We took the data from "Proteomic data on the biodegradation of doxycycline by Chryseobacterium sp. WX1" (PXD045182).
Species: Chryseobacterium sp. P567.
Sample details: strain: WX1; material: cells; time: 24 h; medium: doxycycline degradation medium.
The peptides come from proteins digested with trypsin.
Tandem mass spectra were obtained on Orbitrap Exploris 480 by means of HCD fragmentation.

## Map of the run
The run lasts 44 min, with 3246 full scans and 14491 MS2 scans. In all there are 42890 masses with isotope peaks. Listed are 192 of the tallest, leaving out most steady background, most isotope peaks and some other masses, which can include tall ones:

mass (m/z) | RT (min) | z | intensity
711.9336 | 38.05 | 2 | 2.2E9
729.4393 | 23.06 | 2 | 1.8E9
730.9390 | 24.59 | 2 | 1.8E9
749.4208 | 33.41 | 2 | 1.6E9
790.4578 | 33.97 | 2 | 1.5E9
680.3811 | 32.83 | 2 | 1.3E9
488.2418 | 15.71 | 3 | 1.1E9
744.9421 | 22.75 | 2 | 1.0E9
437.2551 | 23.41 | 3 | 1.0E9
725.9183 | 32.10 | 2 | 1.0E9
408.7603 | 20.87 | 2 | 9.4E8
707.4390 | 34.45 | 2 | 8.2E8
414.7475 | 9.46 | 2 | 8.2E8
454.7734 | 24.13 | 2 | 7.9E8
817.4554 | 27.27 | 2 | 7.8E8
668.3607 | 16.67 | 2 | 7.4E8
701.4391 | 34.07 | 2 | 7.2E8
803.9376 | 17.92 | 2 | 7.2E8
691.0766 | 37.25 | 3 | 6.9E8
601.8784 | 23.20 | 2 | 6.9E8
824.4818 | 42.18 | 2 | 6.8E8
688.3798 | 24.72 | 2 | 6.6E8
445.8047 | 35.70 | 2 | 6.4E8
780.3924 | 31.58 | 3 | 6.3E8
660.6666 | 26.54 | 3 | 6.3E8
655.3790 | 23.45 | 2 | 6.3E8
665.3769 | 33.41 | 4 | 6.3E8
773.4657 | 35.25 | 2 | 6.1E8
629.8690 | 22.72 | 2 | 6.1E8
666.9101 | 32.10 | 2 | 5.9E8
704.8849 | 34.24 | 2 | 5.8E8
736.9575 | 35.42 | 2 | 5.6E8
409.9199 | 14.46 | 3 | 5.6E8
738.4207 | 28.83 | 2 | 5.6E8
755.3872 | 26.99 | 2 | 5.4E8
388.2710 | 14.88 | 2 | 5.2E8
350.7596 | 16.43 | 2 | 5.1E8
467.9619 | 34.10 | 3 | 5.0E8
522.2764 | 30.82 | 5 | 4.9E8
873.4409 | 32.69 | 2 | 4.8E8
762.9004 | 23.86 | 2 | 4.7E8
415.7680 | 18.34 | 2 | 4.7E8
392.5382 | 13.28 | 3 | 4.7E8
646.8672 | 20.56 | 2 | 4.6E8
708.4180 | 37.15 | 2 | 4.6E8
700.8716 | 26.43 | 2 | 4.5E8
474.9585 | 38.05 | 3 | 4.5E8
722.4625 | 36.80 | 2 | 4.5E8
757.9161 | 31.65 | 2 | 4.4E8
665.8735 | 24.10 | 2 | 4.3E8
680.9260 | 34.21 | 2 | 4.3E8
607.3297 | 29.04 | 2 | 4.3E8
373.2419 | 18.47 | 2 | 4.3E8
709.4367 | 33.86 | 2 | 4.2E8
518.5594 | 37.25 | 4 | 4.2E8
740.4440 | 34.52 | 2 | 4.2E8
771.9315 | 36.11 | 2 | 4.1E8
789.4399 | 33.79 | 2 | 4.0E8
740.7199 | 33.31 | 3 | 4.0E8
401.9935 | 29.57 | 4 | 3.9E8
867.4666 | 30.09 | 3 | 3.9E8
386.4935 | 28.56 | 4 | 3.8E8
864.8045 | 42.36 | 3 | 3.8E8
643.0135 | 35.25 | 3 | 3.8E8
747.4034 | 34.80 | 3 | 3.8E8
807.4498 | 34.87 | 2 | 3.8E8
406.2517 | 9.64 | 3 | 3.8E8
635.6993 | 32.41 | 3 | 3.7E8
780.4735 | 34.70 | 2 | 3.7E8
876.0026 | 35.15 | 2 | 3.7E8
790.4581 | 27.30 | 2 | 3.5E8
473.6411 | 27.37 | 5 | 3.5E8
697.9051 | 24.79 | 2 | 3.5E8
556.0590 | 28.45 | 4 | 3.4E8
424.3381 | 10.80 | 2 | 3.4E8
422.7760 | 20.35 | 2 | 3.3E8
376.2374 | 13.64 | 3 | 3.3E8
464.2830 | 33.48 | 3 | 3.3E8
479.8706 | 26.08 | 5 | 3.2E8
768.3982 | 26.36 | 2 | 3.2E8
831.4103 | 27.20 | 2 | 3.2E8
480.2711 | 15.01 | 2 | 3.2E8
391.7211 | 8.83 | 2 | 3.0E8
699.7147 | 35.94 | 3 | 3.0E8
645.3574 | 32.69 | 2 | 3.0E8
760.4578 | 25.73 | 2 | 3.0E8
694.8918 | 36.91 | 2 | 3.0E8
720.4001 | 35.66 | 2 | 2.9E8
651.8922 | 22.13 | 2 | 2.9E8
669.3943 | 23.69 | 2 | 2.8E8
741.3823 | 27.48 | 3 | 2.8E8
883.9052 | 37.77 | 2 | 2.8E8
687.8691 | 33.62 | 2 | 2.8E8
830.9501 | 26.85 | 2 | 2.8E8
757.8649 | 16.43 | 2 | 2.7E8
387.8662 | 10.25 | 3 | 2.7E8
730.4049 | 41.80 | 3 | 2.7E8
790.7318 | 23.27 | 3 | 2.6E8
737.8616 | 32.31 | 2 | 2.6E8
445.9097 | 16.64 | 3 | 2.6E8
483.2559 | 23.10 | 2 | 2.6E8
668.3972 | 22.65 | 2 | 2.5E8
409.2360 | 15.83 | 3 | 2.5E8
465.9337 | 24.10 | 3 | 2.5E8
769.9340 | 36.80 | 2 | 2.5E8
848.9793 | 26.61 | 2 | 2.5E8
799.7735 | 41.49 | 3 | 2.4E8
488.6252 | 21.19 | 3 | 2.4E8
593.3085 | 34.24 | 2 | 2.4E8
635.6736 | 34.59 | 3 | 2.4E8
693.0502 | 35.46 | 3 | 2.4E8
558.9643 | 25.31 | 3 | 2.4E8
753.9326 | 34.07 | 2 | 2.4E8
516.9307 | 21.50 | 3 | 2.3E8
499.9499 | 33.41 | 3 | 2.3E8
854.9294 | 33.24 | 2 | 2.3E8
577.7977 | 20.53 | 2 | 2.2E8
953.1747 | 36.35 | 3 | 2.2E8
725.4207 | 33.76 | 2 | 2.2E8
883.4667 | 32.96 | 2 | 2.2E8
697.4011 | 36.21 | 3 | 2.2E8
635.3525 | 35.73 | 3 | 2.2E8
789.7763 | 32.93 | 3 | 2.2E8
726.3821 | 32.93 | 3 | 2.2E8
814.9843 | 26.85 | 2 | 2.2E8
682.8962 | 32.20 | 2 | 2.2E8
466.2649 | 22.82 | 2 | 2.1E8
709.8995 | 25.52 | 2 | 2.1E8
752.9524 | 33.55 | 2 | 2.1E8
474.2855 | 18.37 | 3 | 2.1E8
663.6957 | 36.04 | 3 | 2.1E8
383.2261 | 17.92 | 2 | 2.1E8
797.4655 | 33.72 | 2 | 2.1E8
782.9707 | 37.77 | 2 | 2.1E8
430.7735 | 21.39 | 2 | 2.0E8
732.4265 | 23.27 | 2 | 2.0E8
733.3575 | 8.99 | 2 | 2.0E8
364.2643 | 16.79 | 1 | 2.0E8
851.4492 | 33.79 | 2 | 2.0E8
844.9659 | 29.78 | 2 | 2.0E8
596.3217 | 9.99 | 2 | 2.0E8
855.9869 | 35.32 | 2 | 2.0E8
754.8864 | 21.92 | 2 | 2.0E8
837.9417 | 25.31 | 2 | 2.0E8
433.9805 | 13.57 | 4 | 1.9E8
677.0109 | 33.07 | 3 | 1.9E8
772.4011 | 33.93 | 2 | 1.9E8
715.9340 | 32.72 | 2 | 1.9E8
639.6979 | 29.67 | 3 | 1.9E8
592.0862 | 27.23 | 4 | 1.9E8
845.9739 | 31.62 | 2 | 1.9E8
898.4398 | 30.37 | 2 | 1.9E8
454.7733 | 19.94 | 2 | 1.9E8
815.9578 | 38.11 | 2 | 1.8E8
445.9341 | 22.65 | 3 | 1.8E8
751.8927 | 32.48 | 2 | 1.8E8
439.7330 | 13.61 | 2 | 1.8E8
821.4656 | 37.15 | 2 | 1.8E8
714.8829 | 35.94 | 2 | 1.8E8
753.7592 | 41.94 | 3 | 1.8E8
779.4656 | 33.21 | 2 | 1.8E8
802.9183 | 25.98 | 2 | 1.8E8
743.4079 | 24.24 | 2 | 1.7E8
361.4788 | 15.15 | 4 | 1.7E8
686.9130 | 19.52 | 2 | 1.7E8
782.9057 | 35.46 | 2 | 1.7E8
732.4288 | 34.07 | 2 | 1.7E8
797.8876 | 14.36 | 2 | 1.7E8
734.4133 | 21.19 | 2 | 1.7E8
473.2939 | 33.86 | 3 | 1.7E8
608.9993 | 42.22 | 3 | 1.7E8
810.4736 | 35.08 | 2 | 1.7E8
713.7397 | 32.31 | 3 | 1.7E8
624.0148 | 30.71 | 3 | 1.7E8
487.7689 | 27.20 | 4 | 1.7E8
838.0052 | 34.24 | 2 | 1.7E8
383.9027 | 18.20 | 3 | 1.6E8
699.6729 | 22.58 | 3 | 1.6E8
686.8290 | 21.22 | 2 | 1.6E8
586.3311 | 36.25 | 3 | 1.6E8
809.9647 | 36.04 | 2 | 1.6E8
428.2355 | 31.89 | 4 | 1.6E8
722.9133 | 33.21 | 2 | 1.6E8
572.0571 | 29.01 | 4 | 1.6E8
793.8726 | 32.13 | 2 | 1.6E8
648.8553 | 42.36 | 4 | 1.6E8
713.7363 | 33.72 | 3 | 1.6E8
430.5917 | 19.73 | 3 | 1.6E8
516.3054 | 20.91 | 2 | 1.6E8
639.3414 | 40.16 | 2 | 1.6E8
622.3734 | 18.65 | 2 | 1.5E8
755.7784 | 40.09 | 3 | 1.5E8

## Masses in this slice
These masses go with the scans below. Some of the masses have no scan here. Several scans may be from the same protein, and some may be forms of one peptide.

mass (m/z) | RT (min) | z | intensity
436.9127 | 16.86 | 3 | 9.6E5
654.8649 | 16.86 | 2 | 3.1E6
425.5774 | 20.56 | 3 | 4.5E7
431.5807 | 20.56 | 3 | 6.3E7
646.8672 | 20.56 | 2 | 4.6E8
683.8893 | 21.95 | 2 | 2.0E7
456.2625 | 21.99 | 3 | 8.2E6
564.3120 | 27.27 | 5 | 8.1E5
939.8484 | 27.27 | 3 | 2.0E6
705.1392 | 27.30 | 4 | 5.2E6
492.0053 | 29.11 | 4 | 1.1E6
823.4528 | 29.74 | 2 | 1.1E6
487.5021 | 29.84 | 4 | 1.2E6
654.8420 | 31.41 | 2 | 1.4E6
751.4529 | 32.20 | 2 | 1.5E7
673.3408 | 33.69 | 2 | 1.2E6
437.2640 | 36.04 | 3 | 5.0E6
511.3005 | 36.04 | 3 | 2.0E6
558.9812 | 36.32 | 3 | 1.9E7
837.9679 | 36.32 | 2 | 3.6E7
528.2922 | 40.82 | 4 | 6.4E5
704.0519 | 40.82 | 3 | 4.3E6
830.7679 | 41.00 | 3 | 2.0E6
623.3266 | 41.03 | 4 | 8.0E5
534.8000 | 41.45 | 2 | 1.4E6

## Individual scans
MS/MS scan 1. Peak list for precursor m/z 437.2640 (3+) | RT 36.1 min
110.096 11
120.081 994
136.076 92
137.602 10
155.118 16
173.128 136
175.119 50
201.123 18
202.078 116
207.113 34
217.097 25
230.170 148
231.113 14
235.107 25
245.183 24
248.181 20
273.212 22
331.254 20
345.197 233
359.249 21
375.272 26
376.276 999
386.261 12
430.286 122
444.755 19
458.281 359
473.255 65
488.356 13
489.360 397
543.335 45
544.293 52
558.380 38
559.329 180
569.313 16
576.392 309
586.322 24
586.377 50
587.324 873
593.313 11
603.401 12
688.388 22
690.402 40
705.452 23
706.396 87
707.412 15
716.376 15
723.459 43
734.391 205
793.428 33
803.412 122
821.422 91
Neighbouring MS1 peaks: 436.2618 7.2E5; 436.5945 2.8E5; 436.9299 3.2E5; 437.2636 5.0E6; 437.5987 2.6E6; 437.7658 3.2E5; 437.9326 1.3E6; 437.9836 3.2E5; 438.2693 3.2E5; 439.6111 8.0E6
Interpreted peaks:
y1 376.276
y2 489.360
y2(2+) 245.183
y3 576.392
y4 723.459
b1 345.197
b2 458.281
b3 587.324
b4 734.391
b5 821.422
y1-NH3 359.249
y3-H2O 558.380
y4-H2O 705.452
b3-H2O 569.313
b4-H2O 716.376
b5-H2O 803.412
a2 430.286
a3 559.329
a4 706.396
a5 793.428
internal-SL-CO 173.128
internal-SL 201.123
internal-FS-CO 207.113
internal-FS-H2O 217.097
internal-FS 235.107
immonium F 120.081
whole tag 230.170
Candidates:
#1 [+229.1629]-DLEFSLK[+229.1629] [0.95]
Protein: DinB family protein (EG352_15185, A0A1Z3W6G3, Chryseobacterium indologenes)

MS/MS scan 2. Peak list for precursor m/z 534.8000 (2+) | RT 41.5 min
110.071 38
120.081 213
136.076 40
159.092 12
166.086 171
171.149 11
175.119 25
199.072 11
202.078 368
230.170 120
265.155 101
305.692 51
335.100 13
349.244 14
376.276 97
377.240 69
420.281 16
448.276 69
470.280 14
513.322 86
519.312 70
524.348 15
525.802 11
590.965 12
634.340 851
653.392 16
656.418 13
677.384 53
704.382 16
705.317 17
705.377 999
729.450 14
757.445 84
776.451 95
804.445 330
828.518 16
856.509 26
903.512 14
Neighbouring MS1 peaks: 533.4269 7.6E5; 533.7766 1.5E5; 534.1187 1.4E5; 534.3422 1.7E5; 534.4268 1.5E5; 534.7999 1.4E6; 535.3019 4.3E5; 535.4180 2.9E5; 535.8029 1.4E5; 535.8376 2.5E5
Interpreted peaks:
y1 166.086
y2 265.155
b1 377.240
b2 448.276
b3 519.312
b4 634.340
b5 705.377
b6 804.445
b7 903.512
a1 349.244
a2 420.281
a5 677.384
a6 776.451
immonium F 120.081
whole tag 230.170
Candidates:
#1 [+229.1629]-FAADAVVF [0.99]
Protein: Phosphate ABC transporter substrate-binding protein (EU348_01940, A0A411DHZ2, Chryseobacterium indologenes)

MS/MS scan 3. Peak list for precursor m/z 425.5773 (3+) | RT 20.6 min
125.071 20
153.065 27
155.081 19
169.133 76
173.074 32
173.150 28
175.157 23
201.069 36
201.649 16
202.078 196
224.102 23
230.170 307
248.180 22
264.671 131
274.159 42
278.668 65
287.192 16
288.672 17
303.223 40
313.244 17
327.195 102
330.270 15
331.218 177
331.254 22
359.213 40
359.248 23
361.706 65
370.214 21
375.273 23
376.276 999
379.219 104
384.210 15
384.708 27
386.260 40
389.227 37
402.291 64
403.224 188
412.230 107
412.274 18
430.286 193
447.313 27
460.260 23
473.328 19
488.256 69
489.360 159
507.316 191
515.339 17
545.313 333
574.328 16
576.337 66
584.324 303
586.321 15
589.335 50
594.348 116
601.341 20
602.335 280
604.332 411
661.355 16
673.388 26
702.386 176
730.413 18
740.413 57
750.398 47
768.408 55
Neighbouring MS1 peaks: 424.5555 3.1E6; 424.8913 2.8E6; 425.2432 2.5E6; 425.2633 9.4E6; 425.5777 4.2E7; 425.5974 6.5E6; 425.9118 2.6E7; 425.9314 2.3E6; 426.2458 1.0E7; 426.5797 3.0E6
Interpreted peaks:
y1 376.276
y2 507.316
y3 576.337
y3(2+) 288.672
y4 673.388
y5 730.413
b1 331.218
b2 430.286
b3 545.313
b4 602.335
b6 768.408
y1-NH3 359.248
b2-H2O 412.274
b4-H2O 584.324
b6-H2O 750.398
a1 303.223
a2 402.291
a6 740.413
internal-GP 155.081
internal-S[-18.0106]M-CO 173.074
internal-S[-18.0106]M 201.069
internal-GPS[-18.0106] 224.102
whole tag 230.170
Candidates:
#1 [+229.1629]-TVDGPS[-18.0106]MK[+229.1629] [0.85]
Protein: Glyceraldehyde-3-phosphate dehydrogenase (gap, A0A411DKE2, Chryseobacterium indologenes)

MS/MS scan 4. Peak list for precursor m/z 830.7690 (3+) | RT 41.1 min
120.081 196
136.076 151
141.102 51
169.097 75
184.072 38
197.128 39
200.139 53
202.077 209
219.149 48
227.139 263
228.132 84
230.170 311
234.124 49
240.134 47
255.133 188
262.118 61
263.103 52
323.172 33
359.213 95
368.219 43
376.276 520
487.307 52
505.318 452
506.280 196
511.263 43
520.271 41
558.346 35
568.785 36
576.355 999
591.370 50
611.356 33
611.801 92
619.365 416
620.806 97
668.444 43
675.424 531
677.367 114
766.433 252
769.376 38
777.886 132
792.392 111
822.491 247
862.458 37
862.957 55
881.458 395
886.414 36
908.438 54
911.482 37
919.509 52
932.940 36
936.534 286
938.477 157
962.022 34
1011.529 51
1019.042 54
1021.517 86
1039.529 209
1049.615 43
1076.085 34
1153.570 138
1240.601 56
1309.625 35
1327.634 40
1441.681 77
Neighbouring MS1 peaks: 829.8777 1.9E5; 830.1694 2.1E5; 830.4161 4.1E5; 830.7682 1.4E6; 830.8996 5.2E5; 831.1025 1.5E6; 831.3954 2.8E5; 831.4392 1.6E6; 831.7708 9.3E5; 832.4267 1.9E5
Interpreted peaks:
y1 376.276
y2 505.318
y3 576.355
y4 675.424
y5 822.491
y6 936.534
y7 1049.615
b1 359.213
b2 506.280
b3 619.365
b4 766.433
b5 881.458
b6 938.477
b7 1039.529
b8 1153.570
b9 1240.601
b10 1327.634
b11 1441.681
y2-H2O 487.307
y3-H2O 558.346
y6-NH3 919.509
b7-H2O 1021.517
b10-H2O 1309.625
a3 591.370
a7 1011.529
internal-NL-CO 200.139
internal-NL 228.132
internal-NF-CO 234.124
internal-NF 262.118
internal-FD 263.103
immonium F 120.081
whole tag 230.170
Candidates:
#1 [+229.1629]-EFIFDGTNSSNLNFVAEK[+229.1629] [0.99]
Protein: Phosphate ABC transporter substrate-binding protein (EU348_01940, A0A411DHZ2, Chryseobacterium indologenes)

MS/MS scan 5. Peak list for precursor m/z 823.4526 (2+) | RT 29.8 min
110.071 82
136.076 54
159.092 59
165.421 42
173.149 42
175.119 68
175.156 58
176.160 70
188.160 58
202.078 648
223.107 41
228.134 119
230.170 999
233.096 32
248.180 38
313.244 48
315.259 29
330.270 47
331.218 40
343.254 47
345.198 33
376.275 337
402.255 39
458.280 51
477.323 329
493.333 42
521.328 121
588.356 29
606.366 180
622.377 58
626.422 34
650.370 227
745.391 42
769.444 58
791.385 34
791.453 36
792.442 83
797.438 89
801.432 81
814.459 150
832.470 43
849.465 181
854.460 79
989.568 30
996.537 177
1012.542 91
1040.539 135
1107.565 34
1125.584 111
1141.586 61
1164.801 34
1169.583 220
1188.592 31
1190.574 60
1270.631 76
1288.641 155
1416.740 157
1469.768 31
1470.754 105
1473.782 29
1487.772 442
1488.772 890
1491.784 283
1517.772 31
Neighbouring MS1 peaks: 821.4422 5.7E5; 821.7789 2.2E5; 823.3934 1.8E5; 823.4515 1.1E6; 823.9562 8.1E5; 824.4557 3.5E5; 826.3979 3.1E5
Interpreted peaks:
y1 376.275
y2 477.323
y3 606.366
y4 792.442
y5 849.465
y6 996.537
y7 1125.584
y8 1288.641
b2 521.328
b3 650.370
b4 797.438
b5 854.460
b6 1040.539
b7 1169.583
b8 1270.631
y3-H2O 588.356
y7-H2O 1107.565
a1 330.270
a2 493.333
a3 622.377
a4 769.444
a6 1012.542
a7 1141.586
immonium Y 136.076
immonium W 159.092
whole tag 230.170
Candidates:
#1 K[+229.1629]YEFGWETK[+229.1629] [0.90]
#2 [+229.1629]-KYEFGWETK[+229.1629] [0.10]
Protein: Fe-S cluster assembly protein SufB (sufB, A0A411DRQ0, Chryseobacterium indologenes)

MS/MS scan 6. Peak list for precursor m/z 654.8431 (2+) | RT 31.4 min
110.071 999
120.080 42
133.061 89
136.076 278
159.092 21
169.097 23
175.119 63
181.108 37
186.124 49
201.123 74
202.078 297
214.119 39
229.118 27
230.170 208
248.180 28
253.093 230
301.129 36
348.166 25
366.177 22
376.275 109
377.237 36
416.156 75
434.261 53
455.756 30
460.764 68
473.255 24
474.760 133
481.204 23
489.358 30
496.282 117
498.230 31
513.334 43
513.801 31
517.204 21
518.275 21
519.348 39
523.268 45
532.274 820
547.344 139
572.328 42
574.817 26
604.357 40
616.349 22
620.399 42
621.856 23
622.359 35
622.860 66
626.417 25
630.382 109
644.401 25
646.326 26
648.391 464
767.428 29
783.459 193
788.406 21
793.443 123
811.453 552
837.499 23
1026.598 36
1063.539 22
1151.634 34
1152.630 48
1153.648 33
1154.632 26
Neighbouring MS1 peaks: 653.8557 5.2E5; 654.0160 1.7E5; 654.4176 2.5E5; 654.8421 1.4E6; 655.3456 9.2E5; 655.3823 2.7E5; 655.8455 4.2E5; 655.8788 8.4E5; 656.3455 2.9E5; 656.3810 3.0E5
Interpreted peaks:
y1 133.061
y4 498.230
b1 377.237
b2 434.261
b3 547.344
b4 648.391
b5 811.453
b6(2+) 474.760
b7 1063.539
b7(2+) 532.274
y2-NH3 229.118
y4-NH3 481.204
b4-H2O 630.382
b5-H2O 793.443
b7-H2O(2+) 523.268
a3 519.348
a4 620.399
a5 783.459
precursor-NH3(2+) 646.326
internal-HD 253.093
internal-YH 301.129
internal-HDI 366.177
internal-YHD 416.156
internal-TYHD 517.204
immonium H 110.071
immonium F 120.080
immonium Y 136.076
whole tag 230.170
Candidates:
#1 [+229.1629]-FGLTYHDIN [0.99]
Protein: alanine dehydrogenase (AOB46_03495, A0A0N0IYE5, Chryseobacterium indologenes)

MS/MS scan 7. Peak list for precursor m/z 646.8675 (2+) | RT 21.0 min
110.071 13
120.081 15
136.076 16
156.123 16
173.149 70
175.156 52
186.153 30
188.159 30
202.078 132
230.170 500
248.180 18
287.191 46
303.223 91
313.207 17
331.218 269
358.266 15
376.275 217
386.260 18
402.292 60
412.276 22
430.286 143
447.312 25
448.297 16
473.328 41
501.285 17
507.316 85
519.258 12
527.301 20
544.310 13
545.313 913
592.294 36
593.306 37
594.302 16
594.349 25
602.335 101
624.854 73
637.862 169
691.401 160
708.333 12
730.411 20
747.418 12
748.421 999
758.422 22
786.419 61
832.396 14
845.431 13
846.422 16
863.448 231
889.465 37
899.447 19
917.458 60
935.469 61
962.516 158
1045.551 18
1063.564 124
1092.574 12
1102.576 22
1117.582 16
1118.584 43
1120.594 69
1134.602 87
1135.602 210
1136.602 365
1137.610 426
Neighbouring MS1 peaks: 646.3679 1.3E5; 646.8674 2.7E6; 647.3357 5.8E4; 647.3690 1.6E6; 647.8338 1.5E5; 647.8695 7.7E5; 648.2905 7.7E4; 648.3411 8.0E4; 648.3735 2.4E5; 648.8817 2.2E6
Against scan 3, this peptide measures about 18.01 Da heavier. Recurring here: scan 3's b1, b2, b3, b4, y1 and y2. Shifted by that mass: scan 3's b6 to 786.419, y3 to 594.349, y4 to 691.401, y5 to 748.421.
Interpreted peaks:
y1 376.275
y2 507.316
y3 594.349
y4 691.401
y5 748.421
y6 863.448
y7 962.516
b1 331.218
b2 430.286
b3 545.313
b4 602.335
b6 786.419
b7 917.458
y1-H2O 358.266
y5-H2O 730.411
y6-H2O 845.431
y6-NH3 846.422
b2-H2O 412.276
b3-H2O 527.301
b7-H2O 899.447
a1 303.223
a2 402.292
a6 758.422
a7 889.465
precursor-H2O(2+) 637.862
whole tag 230.170
Candidates:
#1 [+229.1629]-TVDGPSMK[+229.1629] [0.99]
Protein: Glyceraldehyde-3-phosphate dehydrogenase (gap, A0A411DKE2, Chryseobacterium indologenes)

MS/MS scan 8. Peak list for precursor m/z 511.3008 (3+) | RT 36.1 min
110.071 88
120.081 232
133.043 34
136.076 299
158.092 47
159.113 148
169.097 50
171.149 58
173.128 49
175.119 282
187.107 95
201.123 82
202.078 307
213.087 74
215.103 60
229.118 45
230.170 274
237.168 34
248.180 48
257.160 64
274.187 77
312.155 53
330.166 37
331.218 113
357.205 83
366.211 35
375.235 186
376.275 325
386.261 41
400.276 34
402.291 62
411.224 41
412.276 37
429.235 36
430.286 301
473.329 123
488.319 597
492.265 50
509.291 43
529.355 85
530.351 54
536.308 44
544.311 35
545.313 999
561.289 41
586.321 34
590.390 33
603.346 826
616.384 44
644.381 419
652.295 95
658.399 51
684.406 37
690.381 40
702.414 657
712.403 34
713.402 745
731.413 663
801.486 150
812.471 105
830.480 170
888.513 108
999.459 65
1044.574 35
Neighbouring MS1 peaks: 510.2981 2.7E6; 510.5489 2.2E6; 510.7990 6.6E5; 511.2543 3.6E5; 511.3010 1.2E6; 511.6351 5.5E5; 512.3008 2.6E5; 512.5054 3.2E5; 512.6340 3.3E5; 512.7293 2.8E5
Interpreted peaks:
y1 175.119
y2 274.187
y3 375.235
y4 488.319
y5 603.346
y6 702.414
y7 801.486
y8 888.513
b1 331.218
b2 430.286
b3 545.313
b4 644.381
b5 731.413
b6 830.480
b8 1044.574
y1-NH3 158.092
y2-NH3 257.160
y5-NH3 586.321
y6-H2O 684.406
b2-H2O 412.276
b5-H2O 713.402
b6-H2O 812.471
a2 402.291
a4 616.384
internal-VS-CO 159.113
internal-VS-H2O 169.097
internal-TV-CO 173.128
internal-VS 187.107
internal-TV 201.123
internal-VD 215.103
internal-DL 229.118
internal-DLT-H2O 312.155
internal-DLT 330.166
internal-VDLT 429.235
whole tag 230.170
Candidates:
#1 [+229.1629]-TVDVSVVDLTVR [0.99]
Protein: Glyceraldehyde-3-phosphate dehydrogenase (gap, A0A411DKE2, Chryseobacterium indologenes)

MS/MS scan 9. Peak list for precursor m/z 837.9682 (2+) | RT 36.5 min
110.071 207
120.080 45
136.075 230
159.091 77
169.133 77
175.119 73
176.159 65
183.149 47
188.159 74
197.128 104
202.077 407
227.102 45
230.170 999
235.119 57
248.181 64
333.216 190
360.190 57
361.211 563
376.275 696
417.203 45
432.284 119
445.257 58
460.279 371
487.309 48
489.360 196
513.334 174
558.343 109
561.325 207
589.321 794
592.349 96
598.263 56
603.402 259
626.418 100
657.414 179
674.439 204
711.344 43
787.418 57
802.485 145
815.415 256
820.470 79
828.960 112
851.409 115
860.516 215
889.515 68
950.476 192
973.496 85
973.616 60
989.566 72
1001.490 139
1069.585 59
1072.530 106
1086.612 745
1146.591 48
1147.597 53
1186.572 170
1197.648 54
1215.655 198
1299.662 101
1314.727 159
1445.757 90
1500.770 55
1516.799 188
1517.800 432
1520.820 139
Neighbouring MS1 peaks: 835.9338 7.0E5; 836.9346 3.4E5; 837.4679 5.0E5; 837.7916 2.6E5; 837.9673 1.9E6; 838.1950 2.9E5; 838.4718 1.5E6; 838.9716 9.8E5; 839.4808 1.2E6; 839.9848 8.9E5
Interpreted peaks:
y1 376.275
y2 489.360
y3 603.402
y4 674.439
y5 860.516
y6 989.566
y7 1086.612
y8 1215.655
y9 1314.727
b1 361.211
b2 460.279
b3 589.321
b5 815.415
b6 1001.490
b7 1072.530
b8 1186.572
b9 1299.662
y4-NH3 657.414
y7-NH3 1069.585
y8-H2O 1197.648
a1 333.216
a2 432.284
a3 561.325
a5 787.418
a6 973.496
precursor-H2O(2+) 828.960
internal-EP 227.102
internal-PEWAN 598.263
internal-PEWANI 711.344
immonium W 159.091
whole tag 230.170
Candidates:
#1 [+229.1629]-MVEPEWANIK[+229.1629] [0.99]
Protein: Fe-S cluster assembly protein SufB (sufB, A0A411DRQ0, Chryseobacterium indologenes)
Probable co-eluting peptide: [+229.1629]-ENNYTVPVYIAQSPISEK[+229.1629] (3+), giving y3 592.349, y5 802.485, b5 851.409, y6 889.515, b6 950.476, b8 1146.591

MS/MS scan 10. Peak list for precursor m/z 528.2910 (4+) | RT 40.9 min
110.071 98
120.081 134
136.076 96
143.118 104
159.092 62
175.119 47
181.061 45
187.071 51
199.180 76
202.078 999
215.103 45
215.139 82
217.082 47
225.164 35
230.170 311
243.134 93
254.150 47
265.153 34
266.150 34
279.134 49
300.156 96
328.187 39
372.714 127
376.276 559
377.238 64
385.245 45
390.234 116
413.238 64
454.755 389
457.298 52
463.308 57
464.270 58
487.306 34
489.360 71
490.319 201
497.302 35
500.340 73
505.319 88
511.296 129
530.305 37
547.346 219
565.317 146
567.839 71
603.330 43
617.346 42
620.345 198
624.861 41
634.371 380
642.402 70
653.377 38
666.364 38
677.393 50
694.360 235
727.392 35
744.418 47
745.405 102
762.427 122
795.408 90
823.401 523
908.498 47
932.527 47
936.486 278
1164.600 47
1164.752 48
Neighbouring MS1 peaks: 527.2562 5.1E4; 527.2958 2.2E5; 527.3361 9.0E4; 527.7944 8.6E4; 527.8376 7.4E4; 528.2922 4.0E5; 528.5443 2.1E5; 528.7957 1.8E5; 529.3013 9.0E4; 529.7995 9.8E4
Interpreted peaks:
y1 376.276
y2 490.319
y4 634.371
y5 762.427
y7 932.527
b1 377.238
b2 464.270
b3 565.317
b4 694.360
b5 823.401
b6 936.486
y4-NH3 617.346
y5-H2O 744.418
y5-NH3 745.405
y5-H2O(2+) 372.714
a4 666.364
a5 795.408
internal-EG 187.071
internal-EL-CO 215.139
internal-EL 243.134
internal-IEG 300.156
internal-LIEG 413.238
immonium F 120.081
whole tag 230.170
Candidates:
#1 [+229.1629]-FSTEELIEGIQSGNK[+229.1629] [0.99]
Protein: Methylmalonyl Co-A mutase-associated GTPase MeaB (meaB, A0A411DP42, Chryseobacterium indologenes)

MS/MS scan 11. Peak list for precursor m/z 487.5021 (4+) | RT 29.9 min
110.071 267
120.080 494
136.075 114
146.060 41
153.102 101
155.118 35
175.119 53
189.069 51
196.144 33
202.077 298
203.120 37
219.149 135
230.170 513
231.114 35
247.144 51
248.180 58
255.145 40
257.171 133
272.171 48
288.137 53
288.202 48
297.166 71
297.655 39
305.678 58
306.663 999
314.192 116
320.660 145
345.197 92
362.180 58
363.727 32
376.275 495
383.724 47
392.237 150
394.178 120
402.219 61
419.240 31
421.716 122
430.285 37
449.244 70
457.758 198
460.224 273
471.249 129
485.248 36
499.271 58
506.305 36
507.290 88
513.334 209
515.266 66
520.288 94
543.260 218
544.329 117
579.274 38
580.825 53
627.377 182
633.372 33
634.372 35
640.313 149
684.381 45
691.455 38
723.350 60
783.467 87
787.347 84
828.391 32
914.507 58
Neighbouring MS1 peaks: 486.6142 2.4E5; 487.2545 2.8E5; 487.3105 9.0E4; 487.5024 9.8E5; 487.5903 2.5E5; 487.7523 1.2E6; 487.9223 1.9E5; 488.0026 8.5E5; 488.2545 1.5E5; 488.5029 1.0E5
Interpreted peaks:
y1 376.275
y2 513.334
y2(2+) 257.171
y3 627.377
y3(2+) 314.192
y4(2+) 363.727
y5 783.467
y5(2+) 392.237
y6 914.507
y6(2+) 457.758
y7(2+) 507.290
y8(2+) 580.825
b1 345.197
b2 460.224
b3 543.260
b4 640.313
b5 787.347
y3-NH3(2+) 305.678
y5-NH3(2+) 383.724
y6-NH3(2+) 449.244
b5-CH4SO 723.350
a3 515.266
internal-MG 189.069
internal-VM-CO 203.120
internal-FV-CO 219.149
internal-VM 231.114
internal-FV 247.144
internal-VMG 288.137
internal-M[+15.9949]FV 394.178
immonium H 110.071
immonium F 120.080
whole tag 230.170
Candidates:
#1 [+229.1629]-DDT[-18.0106]PM[+15.9949]FVMGVNHK[+229.1629] [0.90]
Protein: Glyceraldehyde-3-phosphate dehydrogenase (gap, A0A411DKE2, Chryseobacterium indologenes)

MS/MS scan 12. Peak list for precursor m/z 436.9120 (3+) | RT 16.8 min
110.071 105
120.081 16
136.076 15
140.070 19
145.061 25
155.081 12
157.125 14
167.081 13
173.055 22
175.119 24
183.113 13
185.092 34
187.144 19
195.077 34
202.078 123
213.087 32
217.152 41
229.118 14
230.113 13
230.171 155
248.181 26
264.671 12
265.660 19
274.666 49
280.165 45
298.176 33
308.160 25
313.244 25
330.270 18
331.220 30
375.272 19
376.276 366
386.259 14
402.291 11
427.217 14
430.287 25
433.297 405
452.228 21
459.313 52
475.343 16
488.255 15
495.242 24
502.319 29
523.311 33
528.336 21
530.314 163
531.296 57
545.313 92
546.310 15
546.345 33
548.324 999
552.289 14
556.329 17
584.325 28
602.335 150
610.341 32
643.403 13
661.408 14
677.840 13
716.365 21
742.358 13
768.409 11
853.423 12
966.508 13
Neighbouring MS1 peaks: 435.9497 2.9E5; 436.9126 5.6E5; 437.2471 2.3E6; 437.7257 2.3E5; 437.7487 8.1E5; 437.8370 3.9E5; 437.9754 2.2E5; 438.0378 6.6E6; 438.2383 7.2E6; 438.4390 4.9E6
Against scan 7, this peptide measures about 15.99 Da heavier. Shared peaks include scan 7's b1, b2, b3, b4 and y1. Shifted by that mass: that scan's y2 to 523.311, y3 to 610.341.
Interpreted peaks:
y1 376.276
y2 523.311
y3 610.341
b1 331.220
b2 430.287
b3 545.313
b4 602.335
y2-CH4SO 459.313
y3-CH4SO 546.345
y4-CH4SO 643.403
b4-H2O 584.325
b6-H2O 768.409
a2 402.291
whole tag 230.171
Candidates:
#1 [+229.1629]-TVDGPSM[+15.9949]K[+229.1629] [0.99]
Protein: Glyceraldehyde-3-phosphate dehydrogenase (gap, A0A411DKE2, Chryseobacterium indologenes)

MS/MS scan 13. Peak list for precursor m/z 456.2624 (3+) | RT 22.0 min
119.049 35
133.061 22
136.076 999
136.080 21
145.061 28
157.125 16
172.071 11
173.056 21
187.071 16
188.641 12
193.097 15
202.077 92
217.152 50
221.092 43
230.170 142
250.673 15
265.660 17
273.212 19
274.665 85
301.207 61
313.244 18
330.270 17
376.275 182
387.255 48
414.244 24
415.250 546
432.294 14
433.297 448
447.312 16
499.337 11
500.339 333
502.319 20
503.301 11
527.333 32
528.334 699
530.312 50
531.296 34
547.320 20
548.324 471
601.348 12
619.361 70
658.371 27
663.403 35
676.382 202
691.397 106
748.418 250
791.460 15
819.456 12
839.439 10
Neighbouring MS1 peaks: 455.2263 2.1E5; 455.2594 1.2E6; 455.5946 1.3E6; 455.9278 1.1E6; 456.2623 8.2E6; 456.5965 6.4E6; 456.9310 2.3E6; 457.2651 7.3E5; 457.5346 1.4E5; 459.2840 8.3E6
Interpreted peaks:
y1 376.275
y1(2+) 188.641
y2 433.297
y2(2+) 217.152
y3 548.324
y3(2+) 274.665
y4 619.361
y5 676.382
y6 839.439
b1 301.207
b2 415.250
b3 528.334
b4 691.397
b5 748.418
b6 819.456
y3-H2O 530.312
y3-NH3 531.296
y4-H2O 601.348
a1 273.212
a2 387.255
a3 500.339
a4 663.403
a6 791.460
internal-N[+0.9840]G-CO 145.061
internal-N[+0.9840]G 173.056
internal-AN[+0.9840] 187.071
internal-YG-CO 193.097
internal-YG 221.092
immonium Y 136.076
whole tag 230.170
Candidates:
#1 [+229.1629]-ANIYGAN[+0.9840]GK[+229.1629] [0.99]
Protein: WbqC family protein (EU348_16835, A0A411DR00, Chryseobacterium indologenes)

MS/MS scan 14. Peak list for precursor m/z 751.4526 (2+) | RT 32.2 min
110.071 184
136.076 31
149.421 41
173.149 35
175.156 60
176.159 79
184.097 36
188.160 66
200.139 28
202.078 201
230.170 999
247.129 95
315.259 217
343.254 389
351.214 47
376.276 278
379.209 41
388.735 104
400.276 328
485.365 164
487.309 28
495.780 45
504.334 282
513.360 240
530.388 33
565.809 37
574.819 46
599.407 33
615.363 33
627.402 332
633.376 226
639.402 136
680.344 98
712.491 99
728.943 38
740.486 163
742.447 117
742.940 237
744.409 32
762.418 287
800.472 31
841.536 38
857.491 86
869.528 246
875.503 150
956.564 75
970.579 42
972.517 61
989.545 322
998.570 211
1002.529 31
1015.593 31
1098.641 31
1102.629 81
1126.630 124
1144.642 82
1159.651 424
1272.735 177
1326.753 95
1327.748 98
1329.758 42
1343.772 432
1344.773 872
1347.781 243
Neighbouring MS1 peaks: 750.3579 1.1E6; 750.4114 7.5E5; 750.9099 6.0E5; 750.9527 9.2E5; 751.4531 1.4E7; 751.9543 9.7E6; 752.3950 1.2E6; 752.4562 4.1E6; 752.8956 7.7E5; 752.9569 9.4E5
Interpreted peaks:
y1 376.276
y2 504.334
y3 633.376
y4 762.418
y5 875.503
y6 989.545
y7 1102.629
y8 1159.651
b1 343.254
b2 400.276
b3 513.360
b4 627.402
b5 740.486
b6 869.528
b7 998.570
b8 1126.630
y2-NH3 487.309
y3-H2O 615.363
y4-H2O 744.409
y5-H2O 857.491
y6-NH3 972.517
a1 315.259
a3 485.365
a4 599.407
a5 712.491
a6 841.536
a7 970.579
a8 1098.641
precursor-H2O(2+) 742.447
precursor-NH3(2+) 742.940
whole tag 230.170
Candidates:
#1 [+229.1629]-LGINIEEQK[+229.1629] [0.99]
Protein: Fe-S cluster assembly protein SufB (sufB, A0A411DRQ0, Chryseobacterium indologenes)

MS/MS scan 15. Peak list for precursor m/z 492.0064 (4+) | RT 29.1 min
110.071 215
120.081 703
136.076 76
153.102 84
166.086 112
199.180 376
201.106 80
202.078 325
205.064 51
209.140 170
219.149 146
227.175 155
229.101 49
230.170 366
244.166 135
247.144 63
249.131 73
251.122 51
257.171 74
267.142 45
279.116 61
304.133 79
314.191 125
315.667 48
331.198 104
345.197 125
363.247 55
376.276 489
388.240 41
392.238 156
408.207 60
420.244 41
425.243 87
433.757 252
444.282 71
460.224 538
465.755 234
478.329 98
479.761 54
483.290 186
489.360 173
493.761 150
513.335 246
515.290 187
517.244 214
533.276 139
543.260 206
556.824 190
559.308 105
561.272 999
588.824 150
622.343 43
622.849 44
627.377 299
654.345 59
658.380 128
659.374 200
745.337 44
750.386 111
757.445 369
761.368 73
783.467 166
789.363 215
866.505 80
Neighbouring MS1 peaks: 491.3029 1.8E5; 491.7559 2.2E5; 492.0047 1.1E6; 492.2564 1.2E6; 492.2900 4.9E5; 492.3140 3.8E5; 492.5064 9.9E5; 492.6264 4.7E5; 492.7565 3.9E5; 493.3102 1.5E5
Compared with scan 11, the neutral mass is about 18.02 Da heavier. Recurring here: scan 11's b2, y1, y2, y2(2+), y3, y3(2+), y5 and y5(2+). Moved by the same mass: scan 11's b3 to 561.272.
Interpreted peaks:
y1 376.276
y2 513.335
y2(2+) 257.171
y3 627.377
y3(2+) 314.191
y5 783.467
y5(2+) 392.238
y6(2+) 465.755
y7(2+) 515.290
y8(2+) 588.824
y9(2+) 654.345
b1 345.197
b2 460.224
b3 561.272
b5 789.363
y6-CH4SO 866.505
y6-CH4SO(2+) 433.757
y7-CH4SO(2+) 483.290
y8-CH4SO(2+) 556.824
y9-CH4SO(2+) 622.343
b3-H2O 543.260
a3 533.276
a5 761.368
internal-PM-CO 201.106
internal-M[+15.9949]G 205.064
internal-FV-CO 219.149
internal-PM 229.101
internal-FV 247.144
internal-MF-CO 251.122
internal-MF 279.116
internal-VM[+15.9949]G 304.133
immonium H 110.071
immonium F 120.081
whole tag 230.170
y9-CH4SO(2+) M+1 622.849
Candidates:
#1 [+229.1629]-DDTPMFVM[+15.9949]GVNHK[+229.1629] [0.99]
Protein: Glyceraldehyde-3-phosphate dehydrogenase (gap, A0A411DKE2, Chryseobacterium indologenes)

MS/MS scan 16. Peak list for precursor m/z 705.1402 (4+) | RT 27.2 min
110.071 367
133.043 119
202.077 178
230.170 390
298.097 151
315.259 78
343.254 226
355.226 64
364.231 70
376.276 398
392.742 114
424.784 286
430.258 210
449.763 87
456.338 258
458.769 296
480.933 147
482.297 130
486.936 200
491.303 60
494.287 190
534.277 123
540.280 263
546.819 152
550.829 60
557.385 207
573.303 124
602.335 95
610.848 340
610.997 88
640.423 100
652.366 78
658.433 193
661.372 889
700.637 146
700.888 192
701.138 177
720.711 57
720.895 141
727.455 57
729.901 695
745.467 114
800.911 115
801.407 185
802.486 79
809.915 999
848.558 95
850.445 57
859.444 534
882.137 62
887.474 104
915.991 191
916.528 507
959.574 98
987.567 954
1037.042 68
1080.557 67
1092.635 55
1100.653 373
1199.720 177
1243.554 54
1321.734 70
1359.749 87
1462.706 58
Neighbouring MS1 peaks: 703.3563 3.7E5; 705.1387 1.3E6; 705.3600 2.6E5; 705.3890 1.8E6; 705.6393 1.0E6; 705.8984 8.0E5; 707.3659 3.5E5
Interpreted peaks:
y1 376.276
y2 491.303
y3 848.558
y3(2+) 424.784
y4(2+) 482.297
y5 1092.635
y5(2+) 546.819
y6(2+) 610.848
y7 1321.734
y7(2+) 661.372
y8(2+) 729.901
y8(3+) 486.936
y9(2+) 809.915
y9(3+) 540.280
y10(2+) 859.444
y10(3+) 573.303
y11(2+) 915.991
y11(3+) 610.997
y15(2+) 1037.042
y16(2+) 1080.557
y16(3+) 720.711
b1 343.254
b2 456.338
b3 557.385
b4 658.433
b5 745.467
b6 802.486
b8 916.528
b9 987.567
b10 1100.653
b11 1199.720
b12 1359.749
y6-NH3(2+) 602.335
y7-H2O(2+) 652.366
y8-H2O(2+) 720.895
y9-H2O(2+) 800.911
y9-NH3(2+) 801.407
y10-H2O(2+) 850.445
b4-H2O 640.423
b5-H2O 727.455
a1 315.259
a9 959.574
precursor-H2O(4+) 700.637
precursor-NH3(4+) 700.888
internal-C[+57.0215]H 298.097
immonium H 110.071
immonium C(cam) 133.043
whole tag 230.170
precursor-NH3(4+) M+1 701.138
Candidates:
#1 [+229.1629]-IITTSGGGALVC[+57.0215]HTQEDK[+229.1629]DK[+229.1629] [0.99]
Protein: GDP-perosamine synthase (EU348_05020, A0A411DJP1, Chryseobacterium indologenes)

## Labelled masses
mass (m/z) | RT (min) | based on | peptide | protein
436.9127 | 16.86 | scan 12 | [+229.1629]-TVDGPSM[+15.9949]K[+229.1629] | gap
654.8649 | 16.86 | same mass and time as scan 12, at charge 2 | [+229.1629]-TVDGPSM[+15.9949]K[+229.1629] | gap
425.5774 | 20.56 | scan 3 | [+229.1629]-TVDGPS[-18.0106]MK[+229.1629] | gap
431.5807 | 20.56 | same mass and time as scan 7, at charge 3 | [+229.1629]-TVDGPSMK[+229.1629] | gap
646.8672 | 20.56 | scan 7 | [+229.1629]-TVDGPSMK[+229.1629] | gap
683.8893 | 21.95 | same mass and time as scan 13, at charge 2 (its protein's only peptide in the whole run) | [+229.1629]-ANIYGAN[+0.9840]GK[+229.1629] | WbqC family protein (A0A411DR00) (rests on one peptide)
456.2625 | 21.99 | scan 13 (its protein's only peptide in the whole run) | [+229.1629]-ANIYGAN[+0.9840]GK[+229.1629] | WbqC family protein (A0A411DR00) (rests on one peptide)
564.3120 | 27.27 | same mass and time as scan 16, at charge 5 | [+229.1629]-IITTSGGGALVC[+57.0215]HTQEDK[+229.1629]DK[+229.1629] | GDP-perosamine synthase (A0A411DJP1)
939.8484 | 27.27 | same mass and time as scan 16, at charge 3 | [+229.1629]-IITTSGGGALVC[+57.0215]HTQEDK[+229.1629]DK[+229.1629] | GDP-perosamine synthase (A0A411DJP1)
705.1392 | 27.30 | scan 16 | [+229.1629]-IITTSGGGALVC[+57.0215]HTQEDK[+229.1629]DK[+229.1629] | GDP-perosamine synthase (A0A411DJP1)
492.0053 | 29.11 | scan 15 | [+229.1629]-DDTPMFVM[+15.9949]GVNHK[+229.1629] | gap
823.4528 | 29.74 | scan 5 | K[+229.1629]YEFGWETK[+229.1629] (site uncertain) | sufB
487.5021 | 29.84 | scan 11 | [+229.1629]-DDT[-18.0106]PM[+15.9949]FVMGVNHK[+229.1629] | gap
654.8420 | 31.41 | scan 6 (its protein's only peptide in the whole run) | [+229.1629]-FGLTYHDIN | alanine dehydrogenase (A0A0N0IYE5) (rests on one peptide)
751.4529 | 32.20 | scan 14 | [+229.1629]-LGINIEEQK[+229.1629] | sufB
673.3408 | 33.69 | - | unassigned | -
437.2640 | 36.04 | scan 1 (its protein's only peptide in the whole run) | [+229.1629]-DLEFSLK[+229.1629] | DinB family protein (A0A1Z3W6G3) (rests on one peptide)
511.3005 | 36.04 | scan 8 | [+229.1629]-TVDVSVVDLTVR | gap
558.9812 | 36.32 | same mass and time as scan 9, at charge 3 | [+229.1629]-MVEPEWANIK[+229.1629] | sufB
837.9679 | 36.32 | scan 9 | [+229.1629]-MVEPEWANIK[+229.1629] | sufB
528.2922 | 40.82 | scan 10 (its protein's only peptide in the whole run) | [+229.1629]-FSTEELIEGIQSGNK[+229.1629] | meaB (rests on one peptide)
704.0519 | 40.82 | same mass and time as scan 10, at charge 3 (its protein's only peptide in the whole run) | [+229.1629]-FSTEELIEGIQSGNK[+229.1629] | meaB (rests on one peptide)
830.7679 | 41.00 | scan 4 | [+229.1629]-EFIFDGTNSSNLNFVAEK[+229.1629] | Phosphate ABC transporter substrate-binding protein (A0A411DHZ2)
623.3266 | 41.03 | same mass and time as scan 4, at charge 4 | [+229.1629]-EFIFDGTNSSNLNFVAEK[+229.1629] | Phosphate ABC transporter substrate-binding protein (A0A411DHZ2)
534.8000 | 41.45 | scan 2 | [+229.1629]-FAADAVVF | Phosphate ABC transporter substrate-binding protein (A0A411DHZ2)

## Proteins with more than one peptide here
- Scans 2 and 4: 2 peptides of Phosphate ABC transporter substrate-binding protein (EU348_01940, A0A411DHZ2, Chryseobacterium indologenes). These scans cover residues 111-118 and 144-161 of its 290 residues.
- Scans 3, 7, 8, 11, 12 and 15: 3 peptides of Glyceraldehyde-3-phosphate dehydrogenase (gap, A0A411DKE2, Chryseobacterium indologenes). These scans cover residues 126-138, 187-194 and 237-248 of its 334 residues.
- Scans 5, 9 and 14: 3 peptides of Fe-S cluster assembly protein SufB (sufB, A0A411DRQ0, Chryseobacterium indologenes). These scans cover residues 17-25, 67-76 and 114-122 of its 482 residues.